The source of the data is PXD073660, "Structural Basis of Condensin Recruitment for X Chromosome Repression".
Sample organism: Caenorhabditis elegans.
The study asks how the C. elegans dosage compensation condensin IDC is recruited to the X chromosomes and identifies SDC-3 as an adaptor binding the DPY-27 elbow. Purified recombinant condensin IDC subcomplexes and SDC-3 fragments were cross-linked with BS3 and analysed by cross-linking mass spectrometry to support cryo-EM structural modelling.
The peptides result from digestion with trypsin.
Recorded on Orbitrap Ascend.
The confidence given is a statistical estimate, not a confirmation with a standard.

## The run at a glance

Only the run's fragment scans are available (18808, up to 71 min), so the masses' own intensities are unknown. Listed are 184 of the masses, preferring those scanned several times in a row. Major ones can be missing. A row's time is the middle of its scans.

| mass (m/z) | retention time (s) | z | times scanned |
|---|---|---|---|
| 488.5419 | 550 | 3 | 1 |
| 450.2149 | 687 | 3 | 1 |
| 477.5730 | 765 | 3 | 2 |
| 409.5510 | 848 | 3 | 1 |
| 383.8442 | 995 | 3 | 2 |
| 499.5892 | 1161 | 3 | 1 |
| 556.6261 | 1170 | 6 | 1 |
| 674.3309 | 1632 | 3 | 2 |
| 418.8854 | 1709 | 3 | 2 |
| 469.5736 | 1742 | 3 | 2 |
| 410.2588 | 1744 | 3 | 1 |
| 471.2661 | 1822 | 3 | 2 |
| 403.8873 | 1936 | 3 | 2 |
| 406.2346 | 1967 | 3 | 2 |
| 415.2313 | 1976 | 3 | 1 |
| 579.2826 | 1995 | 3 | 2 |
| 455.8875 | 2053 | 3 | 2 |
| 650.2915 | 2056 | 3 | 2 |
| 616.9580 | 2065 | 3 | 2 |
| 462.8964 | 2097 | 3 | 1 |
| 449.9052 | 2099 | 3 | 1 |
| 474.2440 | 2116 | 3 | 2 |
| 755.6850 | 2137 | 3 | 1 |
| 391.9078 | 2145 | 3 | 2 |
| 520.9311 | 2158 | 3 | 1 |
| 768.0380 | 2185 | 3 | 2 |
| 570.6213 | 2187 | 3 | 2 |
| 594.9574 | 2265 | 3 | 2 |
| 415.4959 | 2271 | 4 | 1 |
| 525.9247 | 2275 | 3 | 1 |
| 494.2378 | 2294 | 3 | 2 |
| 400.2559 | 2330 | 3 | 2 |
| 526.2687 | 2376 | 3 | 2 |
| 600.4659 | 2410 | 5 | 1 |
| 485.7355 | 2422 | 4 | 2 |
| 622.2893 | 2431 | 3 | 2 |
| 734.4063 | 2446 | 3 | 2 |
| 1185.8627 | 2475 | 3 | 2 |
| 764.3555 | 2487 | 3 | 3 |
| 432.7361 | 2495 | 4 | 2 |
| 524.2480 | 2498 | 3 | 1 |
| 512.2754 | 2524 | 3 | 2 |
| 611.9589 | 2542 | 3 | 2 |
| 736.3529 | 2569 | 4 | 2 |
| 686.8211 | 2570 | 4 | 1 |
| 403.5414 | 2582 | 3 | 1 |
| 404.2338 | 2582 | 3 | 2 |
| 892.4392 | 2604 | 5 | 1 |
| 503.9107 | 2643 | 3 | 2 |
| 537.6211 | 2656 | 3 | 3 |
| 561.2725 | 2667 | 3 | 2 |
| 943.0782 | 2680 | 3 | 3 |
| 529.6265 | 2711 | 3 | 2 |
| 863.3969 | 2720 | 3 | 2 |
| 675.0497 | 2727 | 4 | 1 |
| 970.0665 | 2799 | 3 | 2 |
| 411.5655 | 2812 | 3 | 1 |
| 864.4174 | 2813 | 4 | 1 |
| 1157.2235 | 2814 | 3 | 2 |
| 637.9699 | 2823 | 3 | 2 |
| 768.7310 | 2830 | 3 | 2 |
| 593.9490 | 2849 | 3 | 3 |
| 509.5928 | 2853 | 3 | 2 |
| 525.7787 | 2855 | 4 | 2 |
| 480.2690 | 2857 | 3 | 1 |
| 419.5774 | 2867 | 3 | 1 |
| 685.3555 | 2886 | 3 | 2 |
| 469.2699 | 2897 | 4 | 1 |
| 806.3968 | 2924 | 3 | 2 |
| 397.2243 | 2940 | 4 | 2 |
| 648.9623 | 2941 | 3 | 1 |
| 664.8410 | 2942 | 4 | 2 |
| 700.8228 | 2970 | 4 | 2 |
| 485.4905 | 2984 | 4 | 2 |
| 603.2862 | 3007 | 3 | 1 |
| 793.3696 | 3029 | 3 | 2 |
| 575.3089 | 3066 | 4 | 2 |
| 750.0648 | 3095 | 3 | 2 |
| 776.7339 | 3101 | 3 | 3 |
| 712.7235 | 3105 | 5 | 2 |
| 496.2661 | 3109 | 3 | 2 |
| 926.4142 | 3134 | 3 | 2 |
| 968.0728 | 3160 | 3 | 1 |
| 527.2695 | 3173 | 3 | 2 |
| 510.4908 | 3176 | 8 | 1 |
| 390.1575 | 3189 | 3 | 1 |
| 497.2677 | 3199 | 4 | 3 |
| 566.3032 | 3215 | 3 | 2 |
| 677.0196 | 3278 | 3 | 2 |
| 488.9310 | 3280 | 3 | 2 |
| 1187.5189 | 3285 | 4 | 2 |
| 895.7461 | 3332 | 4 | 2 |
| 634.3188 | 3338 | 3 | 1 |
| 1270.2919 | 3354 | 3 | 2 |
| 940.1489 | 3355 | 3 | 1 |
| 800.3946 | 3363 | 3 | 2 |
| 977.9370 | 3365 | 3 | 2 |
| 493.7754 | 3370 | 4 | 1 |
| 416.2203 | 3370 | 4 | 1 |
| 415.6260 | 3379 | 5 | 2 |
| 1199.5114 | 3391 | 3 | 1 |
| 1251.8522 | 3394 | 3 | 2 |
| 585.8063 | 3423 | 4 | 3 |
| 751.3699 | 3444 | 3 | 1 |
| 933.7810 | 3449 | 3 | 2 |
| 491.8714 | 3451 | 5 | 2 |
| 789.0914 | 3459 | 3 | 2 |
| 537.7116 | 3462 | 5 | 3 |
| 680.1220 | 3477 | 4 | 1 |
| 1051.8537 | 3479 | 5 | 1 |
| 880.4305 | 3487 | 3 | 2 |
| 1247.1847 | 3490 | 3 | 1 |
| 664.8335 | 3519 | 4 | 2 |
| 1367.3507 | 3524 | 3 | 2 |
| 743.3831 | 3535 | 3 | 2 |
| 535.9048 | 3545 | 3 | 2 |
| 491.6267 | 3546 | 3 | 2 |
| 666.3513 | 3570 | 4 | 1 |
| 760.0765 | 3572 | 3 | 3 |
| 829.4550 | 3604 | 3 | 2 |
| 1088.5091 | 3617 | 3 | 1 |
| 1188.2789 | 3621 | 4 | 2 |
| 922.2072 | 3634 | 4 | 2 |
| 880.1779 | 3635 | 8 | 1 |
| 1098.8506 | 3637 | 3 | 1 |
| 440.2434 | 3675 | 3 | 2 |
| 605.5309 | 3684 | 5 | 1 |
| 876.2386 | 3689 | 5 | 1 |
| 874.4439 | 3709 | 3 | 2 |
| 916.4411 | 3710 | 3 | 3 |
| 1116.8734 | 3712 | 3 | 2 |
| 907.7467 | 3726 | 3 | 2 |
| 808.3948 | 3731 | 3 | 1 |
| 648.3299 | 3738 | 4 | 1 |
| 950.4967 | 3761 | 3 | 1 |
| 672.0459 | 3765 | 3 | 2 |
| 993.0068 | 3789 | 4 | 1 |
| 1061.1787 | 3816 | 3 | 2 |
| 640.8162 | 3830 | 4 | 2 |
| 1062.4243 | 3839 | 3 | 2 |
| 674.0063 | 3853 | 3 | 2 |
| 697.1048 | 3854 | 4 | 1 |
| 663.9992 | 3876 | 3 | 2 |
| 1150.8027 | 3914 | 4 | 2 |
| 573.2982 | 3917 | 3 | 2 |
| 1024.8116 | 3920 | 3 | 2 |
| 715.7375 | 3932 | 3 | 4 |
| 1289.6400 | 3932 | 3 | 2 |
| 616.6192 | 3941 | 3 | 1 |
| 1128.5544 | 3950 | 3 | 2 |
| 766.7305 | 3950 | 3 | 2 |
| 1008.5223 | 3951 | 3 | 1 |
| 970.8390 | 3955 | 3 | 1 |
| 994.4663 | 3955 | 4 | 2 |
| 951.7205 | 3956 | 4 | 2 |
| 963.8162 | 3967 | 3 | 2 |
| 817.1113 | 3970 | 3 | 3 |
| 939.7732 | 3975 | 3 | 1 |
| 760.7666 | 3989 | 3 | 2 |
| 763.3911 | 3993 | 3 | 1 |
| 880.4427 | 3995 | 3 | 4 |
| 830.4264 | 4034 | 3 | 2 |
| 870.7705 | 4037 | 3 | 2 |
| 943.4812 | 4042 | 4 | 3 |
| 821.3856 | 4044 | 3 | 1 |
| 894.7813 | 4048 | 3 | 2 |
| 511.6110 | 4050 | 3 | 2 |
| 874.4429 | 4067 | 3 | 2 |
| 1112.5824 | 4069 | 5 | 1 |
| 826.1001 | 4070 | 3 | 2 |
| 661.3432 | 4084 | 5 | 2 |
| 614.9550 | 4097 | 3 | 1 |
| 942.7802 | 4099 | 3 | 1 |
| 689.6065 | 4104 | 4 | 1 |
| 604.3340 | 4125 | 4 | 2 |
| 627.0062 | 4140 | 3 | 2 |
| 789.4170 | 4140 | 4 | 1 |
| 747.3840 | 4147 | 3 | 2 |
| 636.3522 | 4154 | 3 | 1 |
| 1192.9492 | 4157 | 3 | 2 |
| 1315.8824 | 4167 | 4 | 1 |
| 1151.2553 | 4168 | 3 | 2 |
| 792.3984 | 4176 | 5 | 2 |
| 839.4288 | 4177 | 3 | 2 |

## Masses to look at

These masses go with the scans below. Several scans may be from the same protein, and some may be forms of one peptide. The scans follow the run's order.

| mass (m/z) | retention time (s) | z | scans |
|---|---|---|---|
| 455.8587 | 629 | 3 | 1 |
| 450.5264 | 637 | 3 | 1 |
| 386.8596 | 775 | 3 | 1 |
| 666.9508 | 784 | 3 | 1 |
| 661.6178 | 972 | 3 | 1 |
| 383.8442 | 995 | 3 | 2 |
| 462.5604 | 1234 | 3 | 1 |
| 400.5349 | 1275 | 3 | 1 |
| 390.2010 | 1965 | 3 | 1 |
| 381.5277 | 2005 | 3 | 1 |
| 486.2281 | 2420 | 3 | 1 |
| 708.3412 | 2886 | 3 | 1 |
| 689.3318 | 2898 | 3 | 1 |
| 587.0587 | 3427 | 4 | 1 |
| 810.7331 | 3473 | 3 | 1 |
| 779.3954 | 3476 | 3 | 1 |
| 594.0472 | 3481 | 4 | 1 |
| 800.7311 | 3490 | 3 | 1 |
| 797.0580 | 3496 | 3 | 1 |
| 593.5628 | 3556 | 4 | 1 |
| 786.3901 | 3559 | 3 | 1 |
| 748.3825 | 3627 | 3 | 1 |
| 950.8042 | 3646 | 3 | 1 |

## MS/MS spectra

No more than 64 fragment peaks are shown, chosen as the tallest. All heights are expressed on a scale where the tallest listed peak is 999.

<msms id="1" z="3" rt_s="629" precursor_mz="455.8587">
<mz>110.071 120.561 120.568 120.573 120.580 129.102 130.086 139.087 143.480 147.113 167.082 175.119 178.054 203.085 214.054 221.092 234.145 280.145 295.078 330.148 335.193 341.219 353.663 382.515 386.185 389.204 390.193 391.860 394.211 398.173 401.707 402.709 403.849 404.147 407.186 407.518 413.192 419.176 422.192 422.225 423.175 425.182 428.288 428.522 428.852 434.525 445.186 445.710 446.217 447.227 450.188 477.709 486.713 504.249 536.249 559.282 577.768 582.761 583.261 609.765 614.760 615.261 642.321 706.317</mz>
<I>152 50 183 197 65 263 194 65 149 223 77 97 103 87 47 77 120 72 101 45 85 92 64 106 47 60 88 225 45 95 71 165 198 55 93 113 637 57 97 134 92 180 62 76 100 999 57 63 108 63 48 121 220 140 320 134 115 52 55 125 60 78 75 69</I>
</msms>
Assignment: M(diox)MVEHM(ox)HSTSK 0.55; MM(diox)VEHM(ox)HSTSK 0.30
Peak assignments under the best match:
| m/z | ion |
|---|---|
| 110.071 | immonium H |
| 129.102 | y1-H2O |
| 130.086 | y1-NH3 |
| 147.113 | y1 |
| 234.145 | y2 |
| 280.145 | y5^2 |
| 295.078 | b2 |
| 335.193 | y3 |
| 353.663 | y6^2 |
| 390.193 | y7-CH4SO^2 |
| 404.147 | b6^2 |
| 413.192 | y7-H2O^2 |
| 422.192 | y7^2 |
| 422.225 | y4 |
| 434.525 | precursor-CH4SO^3 |
| 450.188 | precursor-NH3^3 |
| 477.709 | y8-H2O^2 |
| 486.713 | y8^2 |
| 504.249 | y9-CH4SO^2 |
| 536.249 | y9^2 |
| 559.282 | y5 |
| 642.321 | y6-CH4SO |
| 706.317 | y6 |

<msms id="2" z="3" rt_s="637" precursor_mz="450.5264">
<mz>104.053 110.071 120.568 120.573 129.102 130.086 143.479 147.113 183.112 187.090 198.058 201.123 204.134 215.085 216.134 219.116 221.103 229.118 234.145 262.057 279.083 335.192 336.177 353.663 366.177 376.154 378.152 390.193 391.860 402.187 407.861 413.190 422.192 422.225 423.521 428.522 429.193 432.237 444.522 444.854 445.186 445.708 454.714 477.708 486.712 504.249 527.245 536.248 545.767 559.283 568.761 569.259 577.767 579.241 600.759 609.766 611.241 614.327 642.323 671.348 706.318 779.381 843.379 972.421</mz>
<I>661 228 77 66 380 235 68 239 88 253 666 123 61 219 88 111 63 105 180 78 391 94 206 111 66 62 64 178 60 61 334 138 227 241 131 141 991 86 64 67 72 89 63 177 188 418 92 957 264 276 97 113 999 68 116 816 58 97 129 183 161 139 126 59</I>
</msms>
Assignment: MM(ox)VEHM(ox)HSTSK 0.95
Peak assignments:
| m/z | ion |
|---|---|
| 104.053 | immonium M |
| 110.071 | immonium H |
| 129.102 | y1-H2O |
| 130.086 | y1-NH3 |
| 147.113 | y1 |
| 201.123 | int. VE-CO |
| 215.085 | b2-CH4SO |
| 216.134 | y2-H2O |
| 229.118 | int. VE |
| 234.145 | y2 |
| 279.083 | b2 |
| 335.192 | y3 |
| 353.663 | y6^2 |
| 366.177 | int. VEH |
| 376.154 | int. M(ox)VE |
| 378.152 | b3 |
| 390.193 | y7-CH4SO^2 |
| 413.190 | y7-H2O^2 |
| 422.192 | y7^2 |
| 422.225 | y4 |
| 429.193 | precursor-CH4SO^3 |
| 444.522 | precursor-H2O^3 |
| 444.854 | precursor-NH3^3 |
| 445.186 | precursor-NH3^3 M+1 |
| 454.714 | y8-CH4SO^2 |
| 477.708 | y8-H2O^2 |
| 486.712 | y8^2 |
| 504.249 | y9-CH4SO^2 |
| 527.245 | y9-H2O^2 |
| 536.248 | y9^2 |
| 559.283 | y5 |
| 577.767 | y10-CH4SO^2 |
| 600.759 | y10-H2O^2 |
| 609.766 | y10^2 |
| 642.323 | y6-CH4SO |
| 706.318 | y6 |
| 779.381 | y7-CH4SO |
| 843.379 | y7 |
| 972.421 | y8 |

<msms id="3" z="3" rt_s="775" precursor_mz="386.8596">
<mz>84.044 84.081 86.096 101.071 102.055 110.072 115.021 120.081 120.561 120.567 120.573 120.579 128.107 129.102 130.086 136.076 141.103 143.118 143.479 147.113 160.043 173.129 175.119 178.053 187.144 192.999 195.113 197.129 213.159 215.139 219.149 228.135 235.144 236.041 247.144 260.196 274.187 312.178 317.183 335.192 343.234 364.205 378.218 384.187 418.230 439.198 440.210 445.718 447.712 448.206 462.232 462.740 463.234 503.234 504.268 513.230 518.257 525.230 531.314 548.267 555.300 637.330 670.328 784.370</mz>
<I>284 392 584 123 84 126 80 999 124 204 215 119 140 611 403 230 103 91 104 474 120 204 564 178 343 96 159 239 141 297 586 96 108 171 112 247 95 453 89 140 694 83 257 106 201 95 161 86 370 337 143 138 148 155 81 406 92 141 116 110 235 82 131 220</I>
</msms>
Assignment: not identified

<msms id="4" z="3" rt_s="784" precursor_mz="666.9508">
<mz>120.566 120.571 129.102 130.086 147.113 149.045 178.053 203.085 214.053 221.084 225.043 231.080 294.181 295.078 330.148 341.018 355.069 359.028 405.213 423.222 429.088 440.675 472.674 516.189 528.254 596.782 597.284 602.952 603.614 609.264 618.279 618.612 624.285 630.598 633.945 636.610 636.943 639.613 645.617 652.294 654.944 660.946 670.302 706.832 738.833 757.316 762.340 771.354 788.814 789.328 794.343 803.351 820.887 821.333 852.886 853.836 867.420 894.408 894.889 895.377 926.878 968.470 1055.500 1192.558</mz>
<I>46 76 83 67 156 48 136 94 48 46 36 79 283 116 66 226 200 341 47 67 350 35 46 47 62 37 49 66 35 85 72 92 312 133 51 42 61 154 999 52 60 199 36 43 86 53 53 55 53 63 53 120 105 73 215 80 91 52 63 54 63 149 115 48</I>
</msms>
Assignment: MM(diox)VEHM(ox)HSTSKNDEFK 0.50; M(diox)MVEHM(ox)HSTSKNDEFK 0.35
Peak assignments under the best match:
| m/z | ion |
|---|---|
| 129.102 | y1-H2O |
| 130.086 | y1-NH3 |
| 147.113 | y1 |
| 294.181 | y2 |
| 295.078 | b2 |
| 405.213 | y3-H2O |
| 423.222 | y3 |
| 472.674 | b7^2 |
| 516.189 | b8^2 |
| 528.254 | y9^2 |
| 596.782 | y10^2 |
| 597.284 | y10^2 M+1 |
| 645.617 | precursor-CH4SO^3 |
| 652.294 | y5 |
| 660.946 | precursor-H2O^3 |
| 670.302 | y11^2 |
| 706.832 | y12-CH4SO^2 |
| 738.833 | y12^2 |
| 771.354 | y13-CH4SO^2 |
| 788.814 | b13^2 |
| 794.343 | y13-H2O^2 |
| 803.351 | y13^2 |
| 820.887 | y14-CH4SO^2 |
| 852.886 | y14^2 |
| 867.420 | y7 |
| 968.470 | y8 |
| 1055.500 | y9 |
| 1192.558 | y10 |

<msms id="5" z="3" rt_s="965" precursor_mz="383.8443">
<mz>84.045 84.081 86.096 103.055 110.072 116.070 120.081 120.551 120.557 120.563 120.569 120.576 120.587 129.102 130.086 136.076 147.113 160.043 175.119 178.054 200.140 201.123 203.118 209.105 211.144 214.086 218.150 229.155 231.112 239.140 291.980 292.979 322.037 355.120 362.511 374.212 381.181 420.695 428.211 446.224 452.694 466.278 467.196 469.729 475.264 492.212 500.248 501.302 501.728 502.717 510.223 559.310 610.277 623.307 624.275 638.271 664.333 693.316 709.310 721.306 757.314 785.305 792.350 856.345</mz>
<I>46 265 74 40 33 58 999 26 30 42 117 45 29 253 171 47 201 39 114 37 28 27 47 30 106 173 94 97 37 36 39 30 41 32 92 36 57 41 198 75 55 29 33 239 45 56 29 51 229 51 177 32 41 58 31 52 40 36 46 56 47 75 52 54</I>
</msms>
Assignment: FM(ox)C(cam)H(cam)PSVAK 0.90
Peak assignments:
| m/z | ion |
|---|---|
| 84.081 | immonium K-NH3 |
| 110.072 | immonium H |
| 120.081 | immonium F |
| 129.102 | y1-H2O |
| 130.086 | y1-NH3 |
| 147.113 | y1 |
| 200.140 | y2-H2O |
| 201.123 | y2-NH3 |
| 218.150 | y2 |
| 231.112 | b2-CH4SO |
| 362.511 | precursor-CH4SO^3 |
| 428.211 | y7^2 |
| 469.729 | y8-CH4SO^2 |
| 501.302 | y5 |
| 501.728 | y8^2 |

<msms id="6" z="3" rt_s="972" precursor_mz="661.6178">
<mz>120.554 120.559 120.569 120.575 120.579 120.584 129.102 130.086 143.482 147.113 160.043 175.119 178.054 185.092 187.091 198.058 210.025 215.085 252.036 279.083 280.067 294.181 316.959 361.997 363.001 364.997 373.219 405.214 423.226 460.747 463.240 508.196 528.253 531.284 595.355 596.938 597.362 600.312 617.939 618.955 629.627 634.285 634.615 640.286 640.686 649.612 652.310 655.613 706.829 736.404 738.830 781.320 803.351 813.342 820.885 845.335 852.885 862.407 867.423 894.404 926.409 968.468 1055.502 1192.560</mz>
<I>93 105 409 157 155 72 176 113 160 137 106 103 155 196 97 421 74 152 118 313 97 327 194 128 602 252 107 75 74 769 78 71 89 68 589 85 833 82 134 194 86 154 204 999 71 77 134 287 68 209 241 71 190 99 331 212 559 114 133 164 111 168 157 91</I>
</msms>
Against scan 2, this peptide measures about 633.27 Da heavier. Recurring here: scan 2's b2 and y1. Moved by the same mass, divided by the ion's charge: scan 2's y2 to 867.423 (y7 here), y3 to 968.468 (y8 here), y4 to 1055.502 (y9 here), y5 to 1192.560 (y10 here), y7^2 to 738.830 (y12^2 here).
Assignment: MM(ox)VEHM(ox)HSTSKNDEFK 0.80; M(ox)MVEHM(ox)HSTSKNDEFK 0.20
Peak assignments under the best match:
| m/z | ion |
|---|---|
| 129.102 | y1-H2O |
| 130.086 | y1-NH3 |
| 147.113 | y1 |
| 215.085 | b2-CH4SO |
| 279.083 | b2 |
| 294.181 | y2 |
| 405.214 | y3-H2O |
| 423.226 | y3 |
| 508.196 | b8^2 |
| 528.253 | y9^2 |
| 617.939 | y15^3 |
| 634.285 | y5-H2O |
| 640.286 | precursor-CH4SO^3 |
| 655.613 | precursor-H2O^3 |
| 706.829 | y12-CH4SO^2 |
| 738.830 | y12^2 |
| 803.351 | y13^2 |
| 820.885 | y14-CH4SO^2 |
| 845.335 | b14^2 |
| 852.885 | y14^2 |
| 867.423 | y7 |
| 894.404 | y15-CH4SO^2 |
| 926.409 | y15^2 |
| 968.468 | y8 |
| 1055.502 | y9 |
| 1192.560 | y10 |

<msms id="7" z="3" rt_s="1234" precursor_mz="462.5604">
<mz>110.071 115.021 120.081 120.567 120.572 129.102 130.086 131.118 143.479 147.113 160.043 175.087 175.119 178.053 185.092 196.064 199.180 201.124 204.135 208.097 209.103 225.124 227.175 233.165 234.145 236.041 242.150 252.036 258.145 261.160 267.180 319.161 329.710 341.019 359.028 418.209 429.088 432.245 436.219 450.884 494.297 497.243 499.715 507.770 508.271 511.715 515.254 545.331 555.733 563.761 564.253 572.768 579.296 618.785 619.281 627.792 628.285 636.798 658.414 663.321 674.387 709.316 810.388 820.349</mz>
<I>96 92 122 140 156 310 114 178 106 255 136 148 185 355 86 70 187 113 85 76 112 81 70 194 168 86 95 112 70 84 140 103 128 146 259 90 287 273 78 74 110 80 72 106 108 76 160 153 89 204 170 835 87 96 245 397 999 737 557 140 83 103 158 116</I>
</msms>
Assignment: LQDNWRHW(ox)SK 0.70; something unlisted 0.30
Peak assignments:
| m/z | ion |
|---|---|
| 110.071 | immonium H |
| 129.102 | y1-H2O |
| 130.086 | y1-NH3 |
| 147.113 | y1 |
| 225.124 | b2-NH3 |
| 234.145 | y2 |
| 242.150 | b2 |
| 418.209 | y3-H2O |
| 436.219 | y3 |
| 515.254 | y7^2 |
| 563.761 | y8-H2O^2 |
| 564.253 | y8-NH3^2 |
| 572.768 | y8^2 |
| 627.792 | y9-H2O^2 |
| 628.285 | y9-NH3^2 |
| 636.798 | y9^2 |

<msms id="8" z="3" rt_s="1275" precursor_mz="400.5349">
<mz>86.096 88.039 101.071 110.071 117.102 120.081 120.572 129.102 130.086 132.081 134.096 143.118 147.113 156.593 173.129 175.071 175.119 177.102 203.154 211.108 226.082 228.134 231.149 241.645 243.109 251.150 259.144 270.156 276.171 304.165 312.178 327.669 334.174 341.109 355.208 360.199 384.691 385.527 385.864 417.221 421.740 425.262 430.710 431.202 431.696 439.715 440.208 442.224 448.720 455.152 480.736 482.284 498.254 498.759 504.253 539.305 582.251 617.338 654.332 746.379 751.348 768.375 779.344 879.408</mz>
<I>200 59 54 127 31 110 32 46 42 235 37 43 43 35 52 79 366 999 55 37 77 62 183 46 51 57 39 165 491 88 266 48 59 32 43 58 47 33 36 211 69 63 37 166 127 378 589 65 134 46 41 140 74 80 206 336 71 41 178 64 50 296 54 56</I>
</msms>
Assignment: (cam)-FVQNDGGLHR 0.85; something unlisted 0.15
Peak assignments:
| m/z | ion |
|---|---|
| 86.096 | immonium L/I |
| 88.039 | immonium D |
| 101.071 | immonium Q |
| 110.071 | immonium H |
| 120.081 | immonium F |
| 156.593 | y2^2 |
| 175.119 | y1 |
| 177.102 | a1 |
| 228.134 | int. VQ |
| 241.645 | y4^2 |
| 243.109 | int. QN |
| 251.150 | int. LH |
| 270.156 | y5^2 |
| 276.171 | a2 |
| 304.165 | b2 |
| 312.178 | y2 |
| 327.669 | y6^2 |
| 384.691 | y7^2 |
| 425.262 | y3 |
| 439.715 | y8-H2O^2 |
| 440.208 | y8-NH3^2 |
| 448.720 | y8^2 |
| 482.284 | y4 |
| 498.254 | y9^2 |
| 498.759 | y9^2 M+1 |
| 539.305 | y5 |
| 654.332 | y6 |
| 751.348 | y7-NH3 |
| 768.375 | y7 |
| 879.408 | y8-NH3 |

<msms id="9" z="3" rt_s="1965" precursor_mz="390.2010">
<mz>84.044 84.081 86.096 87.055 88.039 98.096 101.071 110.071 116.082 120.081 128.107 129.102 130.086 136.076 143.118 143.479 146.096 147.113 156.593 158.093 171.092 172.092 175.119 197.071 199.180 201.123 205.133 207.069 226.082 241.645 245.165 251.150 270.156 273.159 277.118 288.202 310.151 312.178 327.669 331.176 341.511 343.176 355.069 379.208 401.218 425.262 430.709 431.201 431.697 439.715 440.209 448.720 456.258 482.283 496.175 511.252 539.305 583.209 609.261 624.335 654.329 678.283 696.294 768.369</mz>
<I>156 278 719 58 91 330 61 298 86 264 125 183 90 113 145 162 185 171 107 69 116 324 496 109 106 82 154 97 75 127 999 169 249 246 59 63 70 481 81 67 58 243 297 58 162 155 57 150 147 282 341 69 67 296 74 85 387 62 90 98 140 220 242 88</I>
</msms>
Compared with scan 8, this peptide measures about 31.00 Da lighter. Shared peaks include that scan's y4, y4^2, y5, y5^2, y6, y6^2, y7 and y8^2. Shifted by that mass: that scan's b2 to 273.159.
Assignment: (+26)-FVQNDGGLHR 0.85; something unlisted 0.15
Peak assignments:
| m/z | ion |
|---|---|
| 84.044 | immonium Q-NH3 |
| 86.096 | immonium L/I |
| 87.055 | immonium N |
| 88.039 | immonium D |
| 101.071 | immonium Q |
| 110.071 | immonium H |
| 120.081 | immonium F |
| 146.096 | a1 |
| 156.593 | y2^2 |
| 158.093 | y1-NH3 |
| 175.119 | y1 |
| 241.645 | y4^2 |
| 245.165 | a2 |
| 251.150 | int. LH |
| 270.156 | y5^2 |
| 273.159 | b2 |
| 312.178 | y2 |
| 327.669 | y6^2 |
| 401.218 | b3 |
| 425.262 | y3 |
| 439.715 | y8-H2O^2 |
| 440.209 | y8-NH3^2 |
| 448.720 | y8^2 |
| 482.283 | y4 |
| 539.305 | y5 |
| 654.329 | y6 |
| 768.369 | y7 |

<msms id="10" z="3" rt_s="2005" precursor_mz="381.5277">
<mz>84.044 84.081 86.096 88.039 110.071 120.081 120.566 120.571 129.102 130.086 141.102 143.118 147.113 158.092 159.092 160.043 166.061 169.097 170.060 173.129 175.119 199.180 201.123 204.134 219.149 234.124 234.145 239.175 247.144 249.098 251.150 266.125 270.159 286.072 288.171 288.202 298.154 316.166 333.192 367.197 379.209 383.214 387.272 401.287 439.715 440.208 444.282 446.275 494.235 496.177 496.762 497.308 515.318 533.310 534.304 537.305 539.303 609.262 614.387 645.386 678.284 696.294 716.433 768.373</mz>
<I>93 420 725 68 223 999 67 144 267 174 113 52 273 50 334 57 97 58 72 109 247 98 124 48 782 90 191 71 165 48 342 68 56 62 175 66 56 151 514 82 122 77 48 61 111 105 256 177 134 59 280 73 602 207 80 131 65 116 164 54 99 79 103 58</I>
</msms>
Assignment: IHQDDSLWK picked at isotope +1 0.90
Peak assignments:
| m/z | ion |
|---|---|
| 84.044 | immonium Q-NH3 |
| 84.081 | immonium K-NH3 |
| 86.096 | immonium L/I |
| 88.039 | immonium D |
| 110.071 | immonium H |
| 129.102 | y1-H2O |
| 130.086 | y1-NH3 |
| 147.113 | y1 |
| 159.092 | immonium W |
| 251.150 | b2 |
| 316.166 | y2-NH3 |
| 333.192 | y2 |
| 379.209 | b3 |
| 446.275 | y3 |
| 494.235 | b4 |
| 496.177 | int. HQDD |
| 533.310 | y4 |
| 609.262 | b5 |
| 678.284 | b6-H2O |
| 696.294 | b6 |

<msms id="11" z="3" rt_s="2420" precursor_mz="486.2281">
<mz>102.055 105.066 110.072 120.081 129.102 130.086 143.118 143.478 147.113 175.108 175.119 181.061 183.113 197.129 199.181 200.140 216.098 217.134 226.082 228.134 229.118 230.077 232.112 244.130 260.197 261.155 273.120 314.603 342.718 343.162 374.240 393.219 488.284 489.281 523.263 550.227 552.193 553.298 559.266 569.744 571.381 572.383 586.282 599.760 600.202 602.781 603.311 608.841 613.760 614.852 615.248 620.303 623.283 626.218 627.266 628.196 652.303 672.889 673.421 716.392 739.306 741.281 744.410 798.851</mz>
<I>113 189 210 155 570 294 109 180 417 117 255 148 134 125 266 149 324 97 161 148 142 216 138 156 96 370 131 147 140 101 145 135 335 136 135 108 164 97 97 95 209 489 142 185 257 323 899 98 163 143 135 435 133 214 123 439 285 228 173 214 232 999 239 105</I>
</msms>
Assignment: SQC(cam)VELIDNINK and an aluminium ion in place of three protons (+23.958 Da), position not fixed by the fragments 0.90
Peak assignments:
| m/z | ion |
|---|---|
| 129.102 | y1-H2O |
| 130.086 | y1-NH3 |
| 147.113 | y1 |
| 216.098 | b2 |
| 244.130 | y2-NH3 |
| 261.155 | y2 |
| 343.162 | int. IDN |
| 374.240 | y3 |
| 488.284 | y4 |
| 586.282 | y5-NH3 |
| 600.202 | a5 |
| 603.311 | y5 |
| 628.196 | b5 |
| 716.392 | y6 |
| 741.281 | b6 |

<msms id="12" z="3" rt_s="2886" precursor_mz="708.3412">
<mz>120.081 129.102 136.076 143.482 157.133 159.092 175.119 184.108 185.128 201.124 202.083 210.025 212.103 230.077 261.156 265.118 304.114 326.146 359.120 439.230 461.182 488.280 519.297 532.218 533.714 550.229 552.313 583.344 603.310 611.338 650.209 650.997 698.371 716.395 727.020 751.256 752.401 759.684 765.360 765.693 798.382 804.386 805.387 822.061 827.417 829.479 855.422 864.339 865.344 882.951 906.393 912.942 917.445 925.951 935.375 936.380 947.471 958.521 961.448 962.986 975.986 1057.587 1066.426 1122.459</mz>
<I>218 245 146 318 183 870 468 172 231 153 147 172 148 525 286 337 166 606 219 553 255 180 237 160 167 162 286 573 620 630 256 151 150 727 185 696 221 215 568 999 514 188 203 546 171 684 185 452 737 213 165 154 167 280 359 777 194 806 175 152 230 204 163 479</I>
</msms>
Compared with scan 11, this peptide measures about 666.34 Da heavier. The peaks in common include that scan's y2, y4, y5 and y6.
Assignment: NDEFK(cam)SQC(cam)VELIDNINK 0.70; something unlisted 0.30
Peak assignments:
| m/z | ion |
|---|---|
| 120.081 | immonium F |
| 129.102 | y1-H2O |
| 202.083 | a2 |
| 230.077 | b2 |
| 261.156 | y2 |
| 359.120 | b3 |
| 488.280 | y4 |
| 533.714 | b8^2 |
| 603.310 | y5 |
| 716.395 | y6 |
| 829.479 | y7 |
| 882.951 | y14^2 |
| 906.393 | b7 |
| 947.471 | y15^2 |
| 958.521 | y8 |
| 1057.587 | y9 |
| 1066.426 | b8 |

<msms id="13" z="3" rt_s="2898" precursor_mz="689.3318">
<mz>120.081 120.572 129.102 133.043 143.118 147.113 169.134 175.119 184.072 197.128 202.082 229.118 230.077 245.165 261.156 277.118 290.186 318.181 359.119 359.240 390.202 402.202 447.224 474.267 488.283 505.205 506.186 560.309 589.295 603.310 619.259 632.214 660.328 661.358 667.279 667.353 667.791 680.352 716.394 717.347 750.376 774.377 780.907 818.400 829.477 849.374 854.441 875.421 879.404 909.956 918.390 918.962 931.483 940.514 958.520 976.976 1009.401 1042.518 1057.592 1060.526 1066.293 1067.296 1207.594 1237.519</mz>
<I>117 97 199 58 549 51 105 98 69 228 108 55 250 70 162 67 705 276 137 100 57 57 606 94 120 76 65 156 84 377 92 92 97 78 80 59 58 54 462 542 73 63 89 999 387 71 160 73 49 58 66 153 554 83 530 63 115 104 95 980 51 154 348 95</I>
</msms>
Against scan 11, this peptide measures about 609.31 Da heavier. Shared peaks include that scan's y1, y2, y4, y5 and y6. Moved by the same mass: that scan's b5 to 1237.519 (b10 here).
Assignment: NDEFKSQC(cam)VELIDNINK 0.99
Peak assignments:
| m/z | ion |
|---|---|
| 120.081 | immonium F |
| 129.102 | y1-H2O |
| 133.043 | immonium C(cam) |
| 147.113 | y1 |
| 202.082 | a2 |
| 230.077 | b2 |
| 261.156 | y2 |
| 359.119 | b3 |
| 488.283 | y4 |
| 505.205 | b8^2 |
| 506.186 | b4 |
| 603.310 | y5 |
| 619.259 | b10^2 |
| 716.394 | y6 |
| 780.907 | y13^2 |
| 829.477 | y7 |
| 849.374 | b7 |
| 854.441 | y14^2 |
| 909.956 | y15-H2O^2 |
| 918.962 | y15^2 |
| 940.514 | y8-H2O |
| 958.520 | y8 |
| 1009.401 | b8 |
| 1057.592 | y9 |
| 1237.519 | b10 |

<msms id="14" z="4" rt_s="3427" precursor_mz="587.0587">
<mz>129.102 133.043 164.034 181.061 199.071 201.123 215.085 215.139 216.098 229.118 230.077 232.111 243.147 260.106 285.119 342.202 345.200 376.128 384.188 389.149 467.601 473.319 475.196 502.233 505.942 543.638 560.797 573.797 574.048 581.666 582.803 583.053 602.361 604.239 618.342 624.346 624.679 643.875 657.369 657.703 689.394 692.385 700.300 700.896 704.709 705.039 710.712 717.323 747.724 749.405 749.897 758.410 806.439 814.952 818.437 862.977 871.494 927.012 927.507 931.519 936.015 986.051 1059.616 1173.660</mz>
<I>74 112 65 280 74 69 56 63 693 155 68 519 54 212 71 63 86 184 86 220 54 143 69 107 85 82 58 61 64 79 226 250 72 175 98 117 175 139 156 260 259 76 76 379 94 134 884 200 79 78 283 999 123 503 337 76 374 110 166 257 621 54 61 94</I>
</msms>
Assignment: SQC(cam)VELIDNINKIESEGLRK 0.99
Peak assignments:
| m/z | ion |
|---|---|
| 129.102 | y1-H2O |
| 133.043 | immonium C(cam) |
| 199.071 | b2-NH3 |
| 201.123 | int. VE-CO |
| 216.098 | b2 |
| 229.118 | int. VE |
| 230.077 | int. DN |
| 232.111 | int. C(cam)V-CO |
| 243.147 | int. NK |
| 260.106 | int. C(cam)V |
| 342.202 | int. VEL |
| 345.200 | y6^2 |
| 376.128 | b3 |
| 389.149 | int. C(cam)VE |
| 467.601 | y12^3 |
| 473.319 | y4 |
| 475.196 | b4 |
| 502.233 | int. C(cam)VEL |
| 505.942 | y13^3 |
| 543.638 | y14^3 |
| 582.803 | precursor-NH3^4 |
| 583.053 | precursor-NH3^4 M+1 |
| 602.361 | y5 |
| 604.239 | b5 |
| 624.346 | y16^3 |
| 624.679 | y16^3 M+1 |
| 643.875 | y11^2 |
| 657.369 | y17^3 |
| 657.703 | y17^3 M+1 |
| 689.394 | y6 |
| 692.385 | y12-NH3^2 |
| 700.300 | b6-NH3 |
| 700.896 | y12^2 |
| 710.712 | y18^3 |
| 717.323 | b6 |
| 749.405 | y13-H2O^2 |
| 749.897 | y13-NH3^2 |
| 758.410 | y13^2 |
| 806.439 | y14-NH3^2 |
| 814.952 | y14^2 |
| 818.437 | y7 |
| 862.977 | y15-NH3^2 |
| 871.494 | y15^2 |
| 927.012 | y16-H2O^2 |
| 927.507 | y16-NH3^2 |
| 931.519 | y8 |
| 936.015 | y16^2 |
| 1059.616 | y9 |
| 1173.660 | y10 |

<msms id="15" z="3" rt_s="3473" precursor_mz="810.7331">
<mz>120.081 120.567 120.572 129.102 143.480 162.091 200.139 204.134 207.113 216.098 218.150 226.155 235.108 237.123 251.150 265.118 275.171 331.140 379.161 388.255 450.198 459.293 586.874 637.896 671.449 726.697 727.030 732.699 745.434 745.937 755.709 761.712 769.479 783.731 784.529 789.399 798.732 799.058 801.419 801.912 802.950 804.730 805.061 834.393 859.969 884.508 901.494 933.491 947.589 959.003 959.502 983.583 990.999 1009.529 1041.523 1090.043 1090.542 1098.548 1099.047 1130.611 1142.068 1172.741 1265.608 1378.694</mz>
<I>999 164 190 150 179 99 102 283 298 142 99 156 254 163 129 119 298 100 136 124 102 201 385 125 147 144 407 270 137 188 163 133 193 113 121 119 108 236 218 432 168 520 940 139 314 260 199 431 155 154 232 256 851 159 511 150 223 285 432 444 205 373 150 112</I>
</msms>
Assignment: unidentified

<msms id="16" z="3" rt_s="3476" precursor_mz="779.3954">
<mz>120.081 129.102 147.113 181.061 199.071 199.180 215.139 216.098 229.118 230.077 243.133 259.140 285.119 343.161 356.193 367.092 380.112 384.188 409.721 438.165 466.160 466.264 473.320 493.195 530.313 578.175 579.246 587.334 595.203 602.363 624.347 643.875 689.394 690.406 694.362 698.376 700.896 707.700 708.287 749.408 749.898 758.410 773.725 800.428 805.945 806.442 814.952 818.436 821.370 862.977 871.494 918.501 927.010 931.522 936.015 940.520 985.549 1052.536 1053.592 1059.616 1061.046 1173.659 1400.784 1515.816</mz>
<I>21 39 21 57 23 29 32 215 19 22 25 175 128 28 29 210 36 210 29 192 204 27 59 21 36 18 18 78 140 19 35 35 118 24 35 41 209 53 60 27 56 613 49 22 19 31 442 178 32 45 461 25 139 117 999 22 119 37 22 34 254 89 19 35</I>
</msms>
Against scan 14, the neutral mass is about 9.04 Da lighter. The peaks in common include scan 14's y9, y10, y11^2, y12^2, y13^2, y14^2, y15^2 and y16^2. Moved by the same mass, divided by the ion's charge: scan 14's b3 to 367.092, b4 to 466.160, b5 to 595.203, b6 to 708.287, y18^3 to 707.700.
Assignment: SQC(triox)VELIDNINKIESEGLRK 0.90
Peak assignments:
| m/z | ion |
|---|---|
| 129.102 | y1-H2O |
| 147.113 | y1 |
| 199.071 | b2-NH3 |
| 215.139 | int. EL-CO |
| 216.098 | b2 |
| 229.118 | int. VE |
| 230.077 | int. DN |
| 243.133 | int. EL |
| 343.161 | int. IDN |
| 367.092 | b3 |
| 380.112 | int. C(triox)VE |
| 409.721 | y7^2 |
| 438.165 | a4 |
| 466.160 | b4 |
| 466.264 | y8^2 |
| 473.320 | y4 |
| 493.195 | int. C(triox)VEL |
| 530.313 | y9^2 |
| 578.175 | b5-NH3 |
| 587.334 | y10^2 |
| 595.203 | b5 |
| 602.363 | y5 |
| 643.875 | y11^2 |
| 689.394 | y6 |
| 700.896 | y12^2 |
| 707.700 | y18^3 |
| 708.287 | b6 |
| 749.408 | y13-H2O^2 |
| 749.898 | y13-NH3^2 |
| 758.410 | y13^2 |
| 773.725 | precursor-NH3^3 |
| 800.428 | y7-H2O |
| 805.945 | y14-H2O^2 |
| 806.442 | y14-NH3^2 |
| 814.952 | y14^2 |
| 818.436 | y7 |
| 821.370 | b7 |
| 862.977 | y15-NH3^2 |
| 871.494 | y15^2 |
| 927.010 | y16-H2O^2 |
| 931.522 | y8 |
| 936.015 | y16^2 |
| 985.549 | y17^2 |
| 1052.536 | y18-NH3^2 |
| 1059.616 | y9 |
| 1061.046 | y18^2 |
| 1173.659 | y10 |
| 1400.784 | y12 |
| 1515.816 | y13 |

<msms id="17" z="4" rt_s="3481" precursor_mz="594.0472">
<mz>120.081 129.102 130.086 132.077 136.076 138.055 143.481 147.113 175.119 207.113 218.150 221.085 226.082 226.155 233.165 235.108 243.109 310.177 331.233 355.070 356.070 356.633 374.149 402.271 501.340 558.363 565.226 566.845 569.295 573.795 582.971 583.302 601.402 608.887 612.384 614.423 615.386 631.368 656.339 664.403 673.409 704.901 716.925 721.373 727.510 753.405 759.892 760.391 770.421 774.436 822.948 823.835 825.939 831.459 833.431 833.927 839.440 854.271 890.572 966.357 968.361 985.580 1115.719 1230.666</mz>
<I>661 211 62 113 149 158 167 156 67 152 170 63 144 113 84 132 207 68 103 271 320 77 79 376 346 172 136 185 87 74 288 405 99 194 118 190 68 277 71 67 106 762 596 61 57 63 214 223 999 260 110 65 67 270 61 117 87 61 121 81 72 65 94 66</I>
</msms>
Assignment: FSNTDM(ox)NDSETPKYLLVALAK 0.99
Peak assignments:
| m/z | ion |
|---|---|
| 120.081 | immonium F |
| 129.102 | y1-H2O |
| 130.086 | y1-NH3 |
| 136.076 | immonium Y |
| 147.113 | y1 |
| 207.113 | a2 |
| 218.150 | y2 |
| 226.155 | int. PK |
| 235.108 | b2 |
| 331.233 | y3 |
| 402.271 | y4 |
| 501.340 | y5 |
| 558.363 | y10^2 |
| 565.226 | b5 |
| 608.887 | y11^2 |
| 614.423 | y6 |
| 615.386 | int. PKYLL |
| 664.403 | y12-H2O^2 |
| 673.409 | y12^2 |
| 716.925 | y13^2 |
| 727.510 | y7 |
| 774.436 | y14^2 |
| 822.948 | y15-NH3^2 |
| 823.835 | b14^2 |
| 831.459 | y15^2 |
| 890.572 | y8 |
| 1115.719 | y10 |

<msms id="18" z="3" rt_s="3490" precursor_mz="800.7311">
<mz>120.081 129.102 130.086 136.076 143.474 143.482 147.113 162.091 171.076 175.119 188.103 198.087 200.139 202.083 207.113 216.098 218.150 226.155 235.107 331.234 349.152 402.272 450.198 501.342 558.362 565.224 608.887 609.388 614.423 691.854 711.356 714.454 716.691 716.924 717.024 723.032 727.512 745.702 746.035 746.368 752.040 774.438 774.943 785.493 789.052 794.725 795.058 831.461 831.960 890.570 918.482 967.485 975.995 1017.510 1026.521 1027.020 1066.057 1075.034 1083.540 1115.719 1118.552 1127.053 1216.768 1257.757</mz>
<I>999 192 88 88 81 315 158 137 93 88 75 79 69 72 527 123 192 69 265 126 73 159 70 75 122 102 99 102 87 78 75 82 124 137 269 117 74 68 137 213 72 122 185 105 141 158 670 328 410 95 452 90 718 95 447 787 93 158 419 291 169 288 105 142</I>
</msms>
Assignment: unknown

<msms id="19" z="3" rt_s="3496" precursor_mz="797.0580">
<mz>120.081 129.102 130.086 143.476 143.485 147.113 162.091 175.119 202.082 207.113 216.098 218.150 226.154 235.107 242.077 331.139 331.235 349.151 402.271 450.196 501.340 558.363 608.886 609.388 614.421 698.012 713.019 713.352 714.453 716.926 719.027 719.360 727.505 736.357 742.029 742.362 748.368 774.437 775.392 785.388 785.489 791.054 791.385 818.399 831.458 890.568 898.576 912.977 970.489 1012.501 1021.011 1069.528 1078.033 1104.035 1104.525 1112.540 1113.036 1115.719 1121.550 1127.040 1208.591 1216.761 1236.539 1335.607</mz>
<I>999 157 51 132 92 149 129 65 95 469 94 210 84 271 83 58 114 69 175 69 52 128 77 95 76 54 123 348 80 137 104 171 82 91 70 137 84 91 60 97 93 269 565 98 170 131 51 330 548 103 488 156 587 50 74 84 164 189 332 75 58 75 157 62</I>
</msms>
Relative to scan 17, this peptide measures about 15.99 Da heavier. The peaks in common include scan 17's y7, y8, y10, y10^2, y11^2, y13^2, y14^2 and y15^2.
Assignment: FSNTDM(diox)NDSETPKYLLVALAK 0.90
Peak assignments:
| m/z | ion |
|---|---|
| 120.081 | immonium F |
| 129.102 | y1-H2O |
| 130.086 | y1-NH3 |
| 147.113 | y1 |
| 202.082 | int. SN |
| 207.113 | a2 |
| 216.098 | int. NT |
| 218.150 | y2 |
| 226.154 | int. PK |
| 235.107 | b2 |
| 331.139 | b3-H2O |
| 331.235 | y3 |
| 349.151 | b3 |
| 402.271 | y4 |
| 450.196 | b4 |
| 501.340 | y5 |
| 558.363 | y10^2 |
| 608.886 | y11^2 |
| 609.388 | y11^2 M+1 |
| 614.421 | y6 |
| 714.453 | int. PKYLLV |
| 716.926 | y13^2 |
| 719.027 | y19^3 |
| 719.360 | y19^3 M+1 |
| 727.505 | y7 |
| 774.437 | y14^2 |
| 791.054 | precursor-H2O^3 |
| 791.385 | precursor-NH3^3 |
| 831.458 | y15^2 |
| 890.568 | y8 |
| 912.977 | y16^2 |
| 970.489 | y17^2 |
| 1012.501 | y18-NH3^2 |
| 1021.011 | y18^2 |
| 1069.528 | y19-NH3^2 |
| 1078.033 | y19^2 |
| 1112.540 | y20-H2O^2 |
| 1113.036 | y20-H2O^2 M+1 |
| 1115.719 | y10 |
| 1121.550 | y20^2 |
| 1216.761 | y11 |

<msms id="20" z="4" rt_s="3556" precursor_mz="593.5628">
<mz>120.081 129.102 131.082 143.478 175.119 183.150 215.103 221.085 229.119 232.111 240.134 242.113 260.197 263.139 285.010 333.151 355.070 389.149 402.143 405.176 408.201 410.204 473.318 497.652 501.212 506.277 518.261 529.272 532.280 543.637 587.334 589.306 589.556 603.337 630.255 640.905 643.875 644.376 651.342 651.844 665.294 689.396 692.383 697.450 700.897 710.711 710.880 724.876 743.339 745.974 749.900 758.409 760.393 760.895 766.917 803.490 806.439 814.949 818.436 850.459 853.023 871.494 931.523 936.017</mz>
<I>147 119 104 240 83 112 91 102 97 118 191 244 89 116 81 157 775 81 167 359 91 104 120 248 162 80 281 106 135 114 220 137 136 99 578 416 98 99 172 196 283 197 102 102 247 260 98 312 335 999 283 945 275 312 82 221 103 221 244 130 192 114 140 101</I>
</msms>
Compared with scan 14, the neutral mass is about 26.02 Da heavier. Recurring here: scan 14's y11^2, y12^2, y13^2, y14^2, y14^3, y15^2, y16^2 and y18^3. Moved by the same mass: that scan's b2 to 242.113, b3 to 402.143, b4 to 501.212, b5 to 630.255, b6 to 743.339.
Assignment: (+26)-SQC(cam)VELIDNINKIESEGLRK 0.85; something unlisted 0.15
Peak assignments:
| m/z | ion |
|---|---|
| 129.102 | y1-H2O |
| 242.113 | b2 |
| 389.149 | int. C(cam)VE |
| 402.143 | b3 |
| 473.318 | y4 |
| 501.212 | b4 |
| 543.637 | y14^3 |
| 587.334 | y10^2 |
| 589.306 | precursor-NH3^4 |
| 589.556 | precursor-NH3^4 M+1 |
| 630.255 | b5 |
| 643.875 | y11^2 |
| 644.376 | y11^2 M+1 |
| 689.396 | y6 |
| 692.383 | y12-NH3^2 |
| 700.897 | y12^2 |
| 710.711 | y18^3 |
| 743.339 | b6 |
| 749.900 | y13-NH3^2 |
| 758.409 | y13^2 |
| 806.439 | y14-NH3^2 |
| 814.949 | y14^2 |
| 818.436 | y7 |
| 871.494 | y15^2 |
| 931.523 | y8 |
| 936.017 | y16^2 |

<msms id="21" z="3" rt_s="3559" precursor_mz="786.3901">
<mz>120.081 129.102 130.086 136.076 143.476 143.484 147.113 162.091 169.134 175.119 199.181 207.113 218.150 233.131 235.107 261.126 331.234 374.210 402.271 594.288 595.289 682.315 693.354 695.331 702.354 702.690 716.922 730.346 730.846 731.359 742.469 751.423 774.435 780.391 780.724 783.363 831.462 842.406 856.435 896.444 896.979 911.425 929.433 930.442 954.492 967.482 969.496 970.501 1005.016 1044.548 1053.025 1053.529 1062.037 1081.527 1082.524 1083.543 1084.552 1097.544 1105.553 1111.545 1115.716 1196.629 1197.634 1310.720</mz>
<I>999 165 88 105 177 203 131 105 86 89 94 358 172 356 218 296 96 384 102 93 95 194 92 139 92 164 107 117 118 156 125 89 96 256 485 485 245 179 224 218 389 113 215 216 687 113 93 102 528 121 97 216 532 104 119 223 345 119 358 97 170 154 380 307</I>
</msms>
Compared with scan 17, the neutral mass is about 16.01 Da lighter. Recurring here: scan 17's y1, y2, y3, y4, y10, y13^2, y14^2 and y15^2.
Assignment: FSNTDMNDSETPKYLLVALAK 0.90
Peak assignments:
| m/z | ion |
|---|---|
| 120.081 | immonium F |
| 129.102 | y1-H2O |
| 130.086 | y1-NH3 |
| 136.076 | immonium Y |
| 147.113 | y1 |
| 207.113 | a2 |
| 218.150 | y2 |
| 235.107 | b2 |
| 331.234 | y3 |
| 402.271 | y4 |
| 716.922 | y13^2 |
| 774.435 | y14^2 |
| 780.391 | precursor-H2O^3 |
| 780.724 | precursor-NH3^3 |
| 831.462 | y15^2 |
| 896.979 | y16^2 |
| 954.492 | y17^2 |
| 1005.016 | y18^2 |
| 1053.025 | y19-H2O^2 |
| 1053.529 | y19-NH3^2 |
| 1062.037 | y19^2 |
| 1105.553 | y20^2 |
| 1115.716 | y10 |
Looks chimeric with: HTDILDFSPTFNAITGYNGSGK (3+, m/z 785.71): y7 682.315, b6 695.331, y8 783.363, b7 842.406, y9 896.444, b8 929.433, y10 967.482, y11 1081.527

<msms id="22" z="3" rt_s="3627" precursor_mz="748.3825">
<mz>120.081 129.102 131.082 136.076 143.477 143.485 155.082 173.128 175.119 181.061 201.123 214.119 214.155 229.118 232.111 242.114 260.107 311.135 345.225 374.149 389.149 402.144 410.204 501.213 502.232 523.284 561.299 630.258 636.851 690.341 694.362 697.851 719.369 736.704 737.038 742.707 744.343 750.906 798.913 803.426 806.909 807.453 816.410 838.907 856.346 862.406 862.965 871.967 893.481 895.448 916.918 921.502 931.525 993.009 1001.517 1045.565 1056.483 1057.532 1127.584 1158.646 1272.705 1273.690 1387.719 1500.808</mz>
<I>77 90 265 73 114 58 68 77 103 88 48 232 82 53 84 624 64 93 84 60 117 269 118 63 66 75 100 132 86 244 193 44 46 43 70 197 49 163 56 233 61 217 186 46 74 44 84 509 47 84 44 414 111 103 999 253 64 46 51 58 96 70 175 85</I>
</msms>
Compared with scan 20, this peptide measures about 128.10 Da lighter. Recurring here: that scan's b2, b3, b4 and b5. Moved by the same mass, divided by the ion's charge: that scan's y4 to 345.225 (y3 here), y6 to 561.299 (y5 here), y7 to 690.341 (y6 here), y8 to 803.426 (y7 here), y10^2 to 523.284 (y9^2 here).
Assignment: (+26)-SQC(cam)VELIDNINKIESEGLR 0.70; something unlisted 0.30
Peak assignments:
| m/z | ion |
|---|---|
| 175.119 | y1 |
| 201.123 | int. VE-CO |
| 214.119 | a2 |
| 229.118 | int. VE |
| 232.111 | int. C(cam)V-CO |
| 242.114 | b2 |
| 260.107 | int. C(cam)V |
| 345.225 | y3 |
| 374.149 | a3 |
| 389.149 | int. C(cam)VE |
| 402.144 | b3 |
| 501.213 | b4 |
| 502.232 | int. C(cam)VEL |
| 523.284 | y9^2 |
| 561.299 | y5 |
| 630.258 | b5 |
| 636.851 | y11^2 |
| 690.341 | y6 |
| 694.362 | y12^2 |
| 742.707 | precursor-NH3^3 |
| 750.906 | y13^2 |
| 803.426 | y7 |
| 807.453 | y14^2 |
| 862.965 | y15-H2O^2 |
| 871.967 | y15^2 |
| 921.502 | y16^2 |
| 931.525 | y8 |
| 993.009 | y17-NH3^2 |
| 1001.517 | y17^2 |
| 1045.565 | y9 |
| 1158.646 | y10 |
| 1387.719 | y12 |
| 1500.808 | y13 |

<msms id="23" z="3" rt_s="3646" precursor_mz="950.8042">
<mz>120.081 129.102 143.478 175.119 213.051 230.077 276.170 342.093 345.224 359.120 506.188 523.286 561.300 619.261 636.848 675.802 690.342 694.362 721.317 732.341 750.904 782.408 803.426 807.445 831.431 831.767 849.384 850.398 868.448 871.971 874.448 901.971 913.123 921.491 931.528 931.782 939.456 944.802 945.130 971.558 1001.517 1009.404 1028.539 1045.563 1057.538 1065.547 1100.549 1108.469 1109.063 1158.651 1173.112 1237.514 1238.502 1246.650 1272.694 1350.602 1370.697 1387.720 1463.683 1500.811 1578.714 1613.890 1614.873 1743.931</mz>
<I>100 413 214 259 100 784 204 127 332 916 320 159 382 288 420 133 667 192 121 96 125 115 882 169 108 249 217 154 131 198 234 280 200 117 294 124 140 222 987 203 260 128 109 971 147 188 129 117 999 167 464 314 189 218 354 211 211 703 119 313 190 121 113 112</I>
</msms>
Relative to scan 13, the neutral mass is about 784.42 Da heavier. Shared peaks include scan 13's b2, b3, b4, b8, b10 and b10^2. Shifted by that mass: that scan's y1 to 931.528 (y8 here), y2 to 1045.563 (y9 here), y4 to 1272.694 (y11 here), y5 to 1387.720 (y12 here), y6 to 1500.811 (y13 here).
Assignment: NDEFKSQC(cam)VELIDNINKIESEGLR 0.99
Peak assignments:
| m/z | ion |
|---|---|
| 120.081 | immonium F |
| 175.119 | y1 |
| 213.051 | b2-NH3 |
| 230.077 | b2 |
| 276.170 | int. FK |
| 342.093 | b3-NH3 |
| 345.224 | y3 |
| 359.120 | b3 |
| 506.188 | b4 |
| 523.286 | y9^2 |
| 561.300 | y5 |
| 619.261 | b10^2 |
| 636.848 | y11^2 |
| 675.802 | b11^2 |
| 690.342 | y6 |
| 694.362 | y12^2 |
| 721.317 | b6 |
| 732.341 | b12^2 |
| 750.904 | y13^2 |
| 803.426 | y7 |
| 807.445 | y14^2 |
| 831.431 | y21^3 |
| 831.767 | y21^3 M+1 |
| 871.971 | y15^2 |
| 874.448 | y22^3 |
| 931.528 | y8 |
| 944.802 | precursor-H2O^3 |
| 945.130 | precursor-NH3^3 |
| 1001.517 | y17^2 |
| 1009.404 | b8 |
| 1028.539 | y9-NH3 |
| 1045.563 | y9 |
| 1065.547 | y18^2 |
| 1100.549 | y19-NH3^2 |
| 1108.469 | b9 |
| 1109.063 | y19^2 |
| 1158.651 | y10 |
| 1173.112 | y20^2 |
| 1237.514 | b10 |
| 1246.650 | y21^2 |
| 1272.694 | y11 |
| 1350.602 | b11 |
| 1370.697 | y12-NH3 |
| 1387.720 | y12 |
| 1463.683 | b12 |
| 1500.811 | y13 |
| 1578.714 | b13 |
| 1613.890 | y14 |

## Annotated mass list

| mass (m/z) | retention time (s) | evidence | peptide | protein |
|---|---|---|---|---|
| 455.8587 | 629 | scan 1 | M(diox)MVEHM(ox)HSTSK (site uncertain) | dpy-28 |
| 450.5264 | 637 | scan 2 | MM(ox)VEHM(ox)HSTSK | dpy-28 |
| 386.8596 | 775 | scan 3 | unknown | - |
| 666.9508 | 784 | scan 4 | MM(diox)VEHM(ox)HSTSKNDEFK (site uncertain) | dpy-28 |
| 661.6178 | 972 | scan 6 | MM(ox)VEHM(ox)HSTSKNDEFK (site uncertain) | dpy-28 |
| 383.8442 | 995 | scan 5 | FM(ox)C(cam)H(cam)PSVAK | dpy-28 |
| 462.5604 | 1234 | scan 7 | LQDNWRHW(ox)SK (uncertain) | dpy-28, if the peptide is right |
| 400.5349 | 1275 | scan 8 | (cam)-FVQNDGGLHR | dpy-28 |
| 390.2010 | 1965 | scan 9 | (+26)-FVQNDGGLHR | dpy-28 |
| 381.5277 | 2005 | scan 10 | IHQDDSLWK picked at isotope +1 | dpy-28 |
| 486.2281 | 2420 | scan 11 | SQC(cam)VELIDNINK and an aluminium ion in place of three protons (+23.958 Da), position not fixed by the fragments | dpy-28 |
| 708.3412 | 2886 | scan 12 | NDEFK(cam)SQC(cam)VELIDNINK (uncertain) | dpy-28, if the peptide is right |
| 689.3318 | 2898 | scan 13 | NDEFKSQC(cam)VELIDNINK | dpy-28 |
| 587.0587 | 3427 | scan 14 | SQC(cam)VELIDNINKIESEGLRK | dpy-28 |
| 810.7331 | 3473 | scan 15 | unknown | - |
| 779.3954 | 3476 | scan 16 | SQC(triox)VELIDNINKIESEGLRK | dpy-28 |
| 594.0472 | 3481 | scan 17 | FSNTDM(ox)NDSETPKYLLVALAK | dpy-28 |
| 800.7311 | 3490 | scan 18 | unknown | - |
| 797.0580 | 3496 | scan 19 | FSNTDM(diox)NDSETPKYLLVALAK | dpy-28 |
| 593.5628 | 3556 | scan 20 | (+26)-SQC(cam)VELIDNINKIESEGLRK | dpy-28 |
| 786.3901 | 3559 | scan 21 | FSNTDMNDSETPKYLLVALAK | dpy-28 |
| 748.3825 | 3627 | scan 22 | (+26)-SQC(cam)VELIDNINKIESEGLR (uncertain) | dpy-28, if the peptide is right |
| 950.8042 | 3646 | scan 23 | NDEFKSQC(cam)VELIDNINKIESEGLR | dpy-28 |

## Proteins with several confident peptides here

- Scans 1, 2, 4, 5, 6, 8, 9, 10, 11, 13, 14, 16, 17, 19, 20, 21 and 23: 10 peptides of Condensin complex subunit 1 (dpy-28, Q9U2M1). These scans cover residues 919-927, 1324-1354, 1365-1373 and 1377-1412 of its 1499 residues. Scans 7, 12 and 22 may belong here too.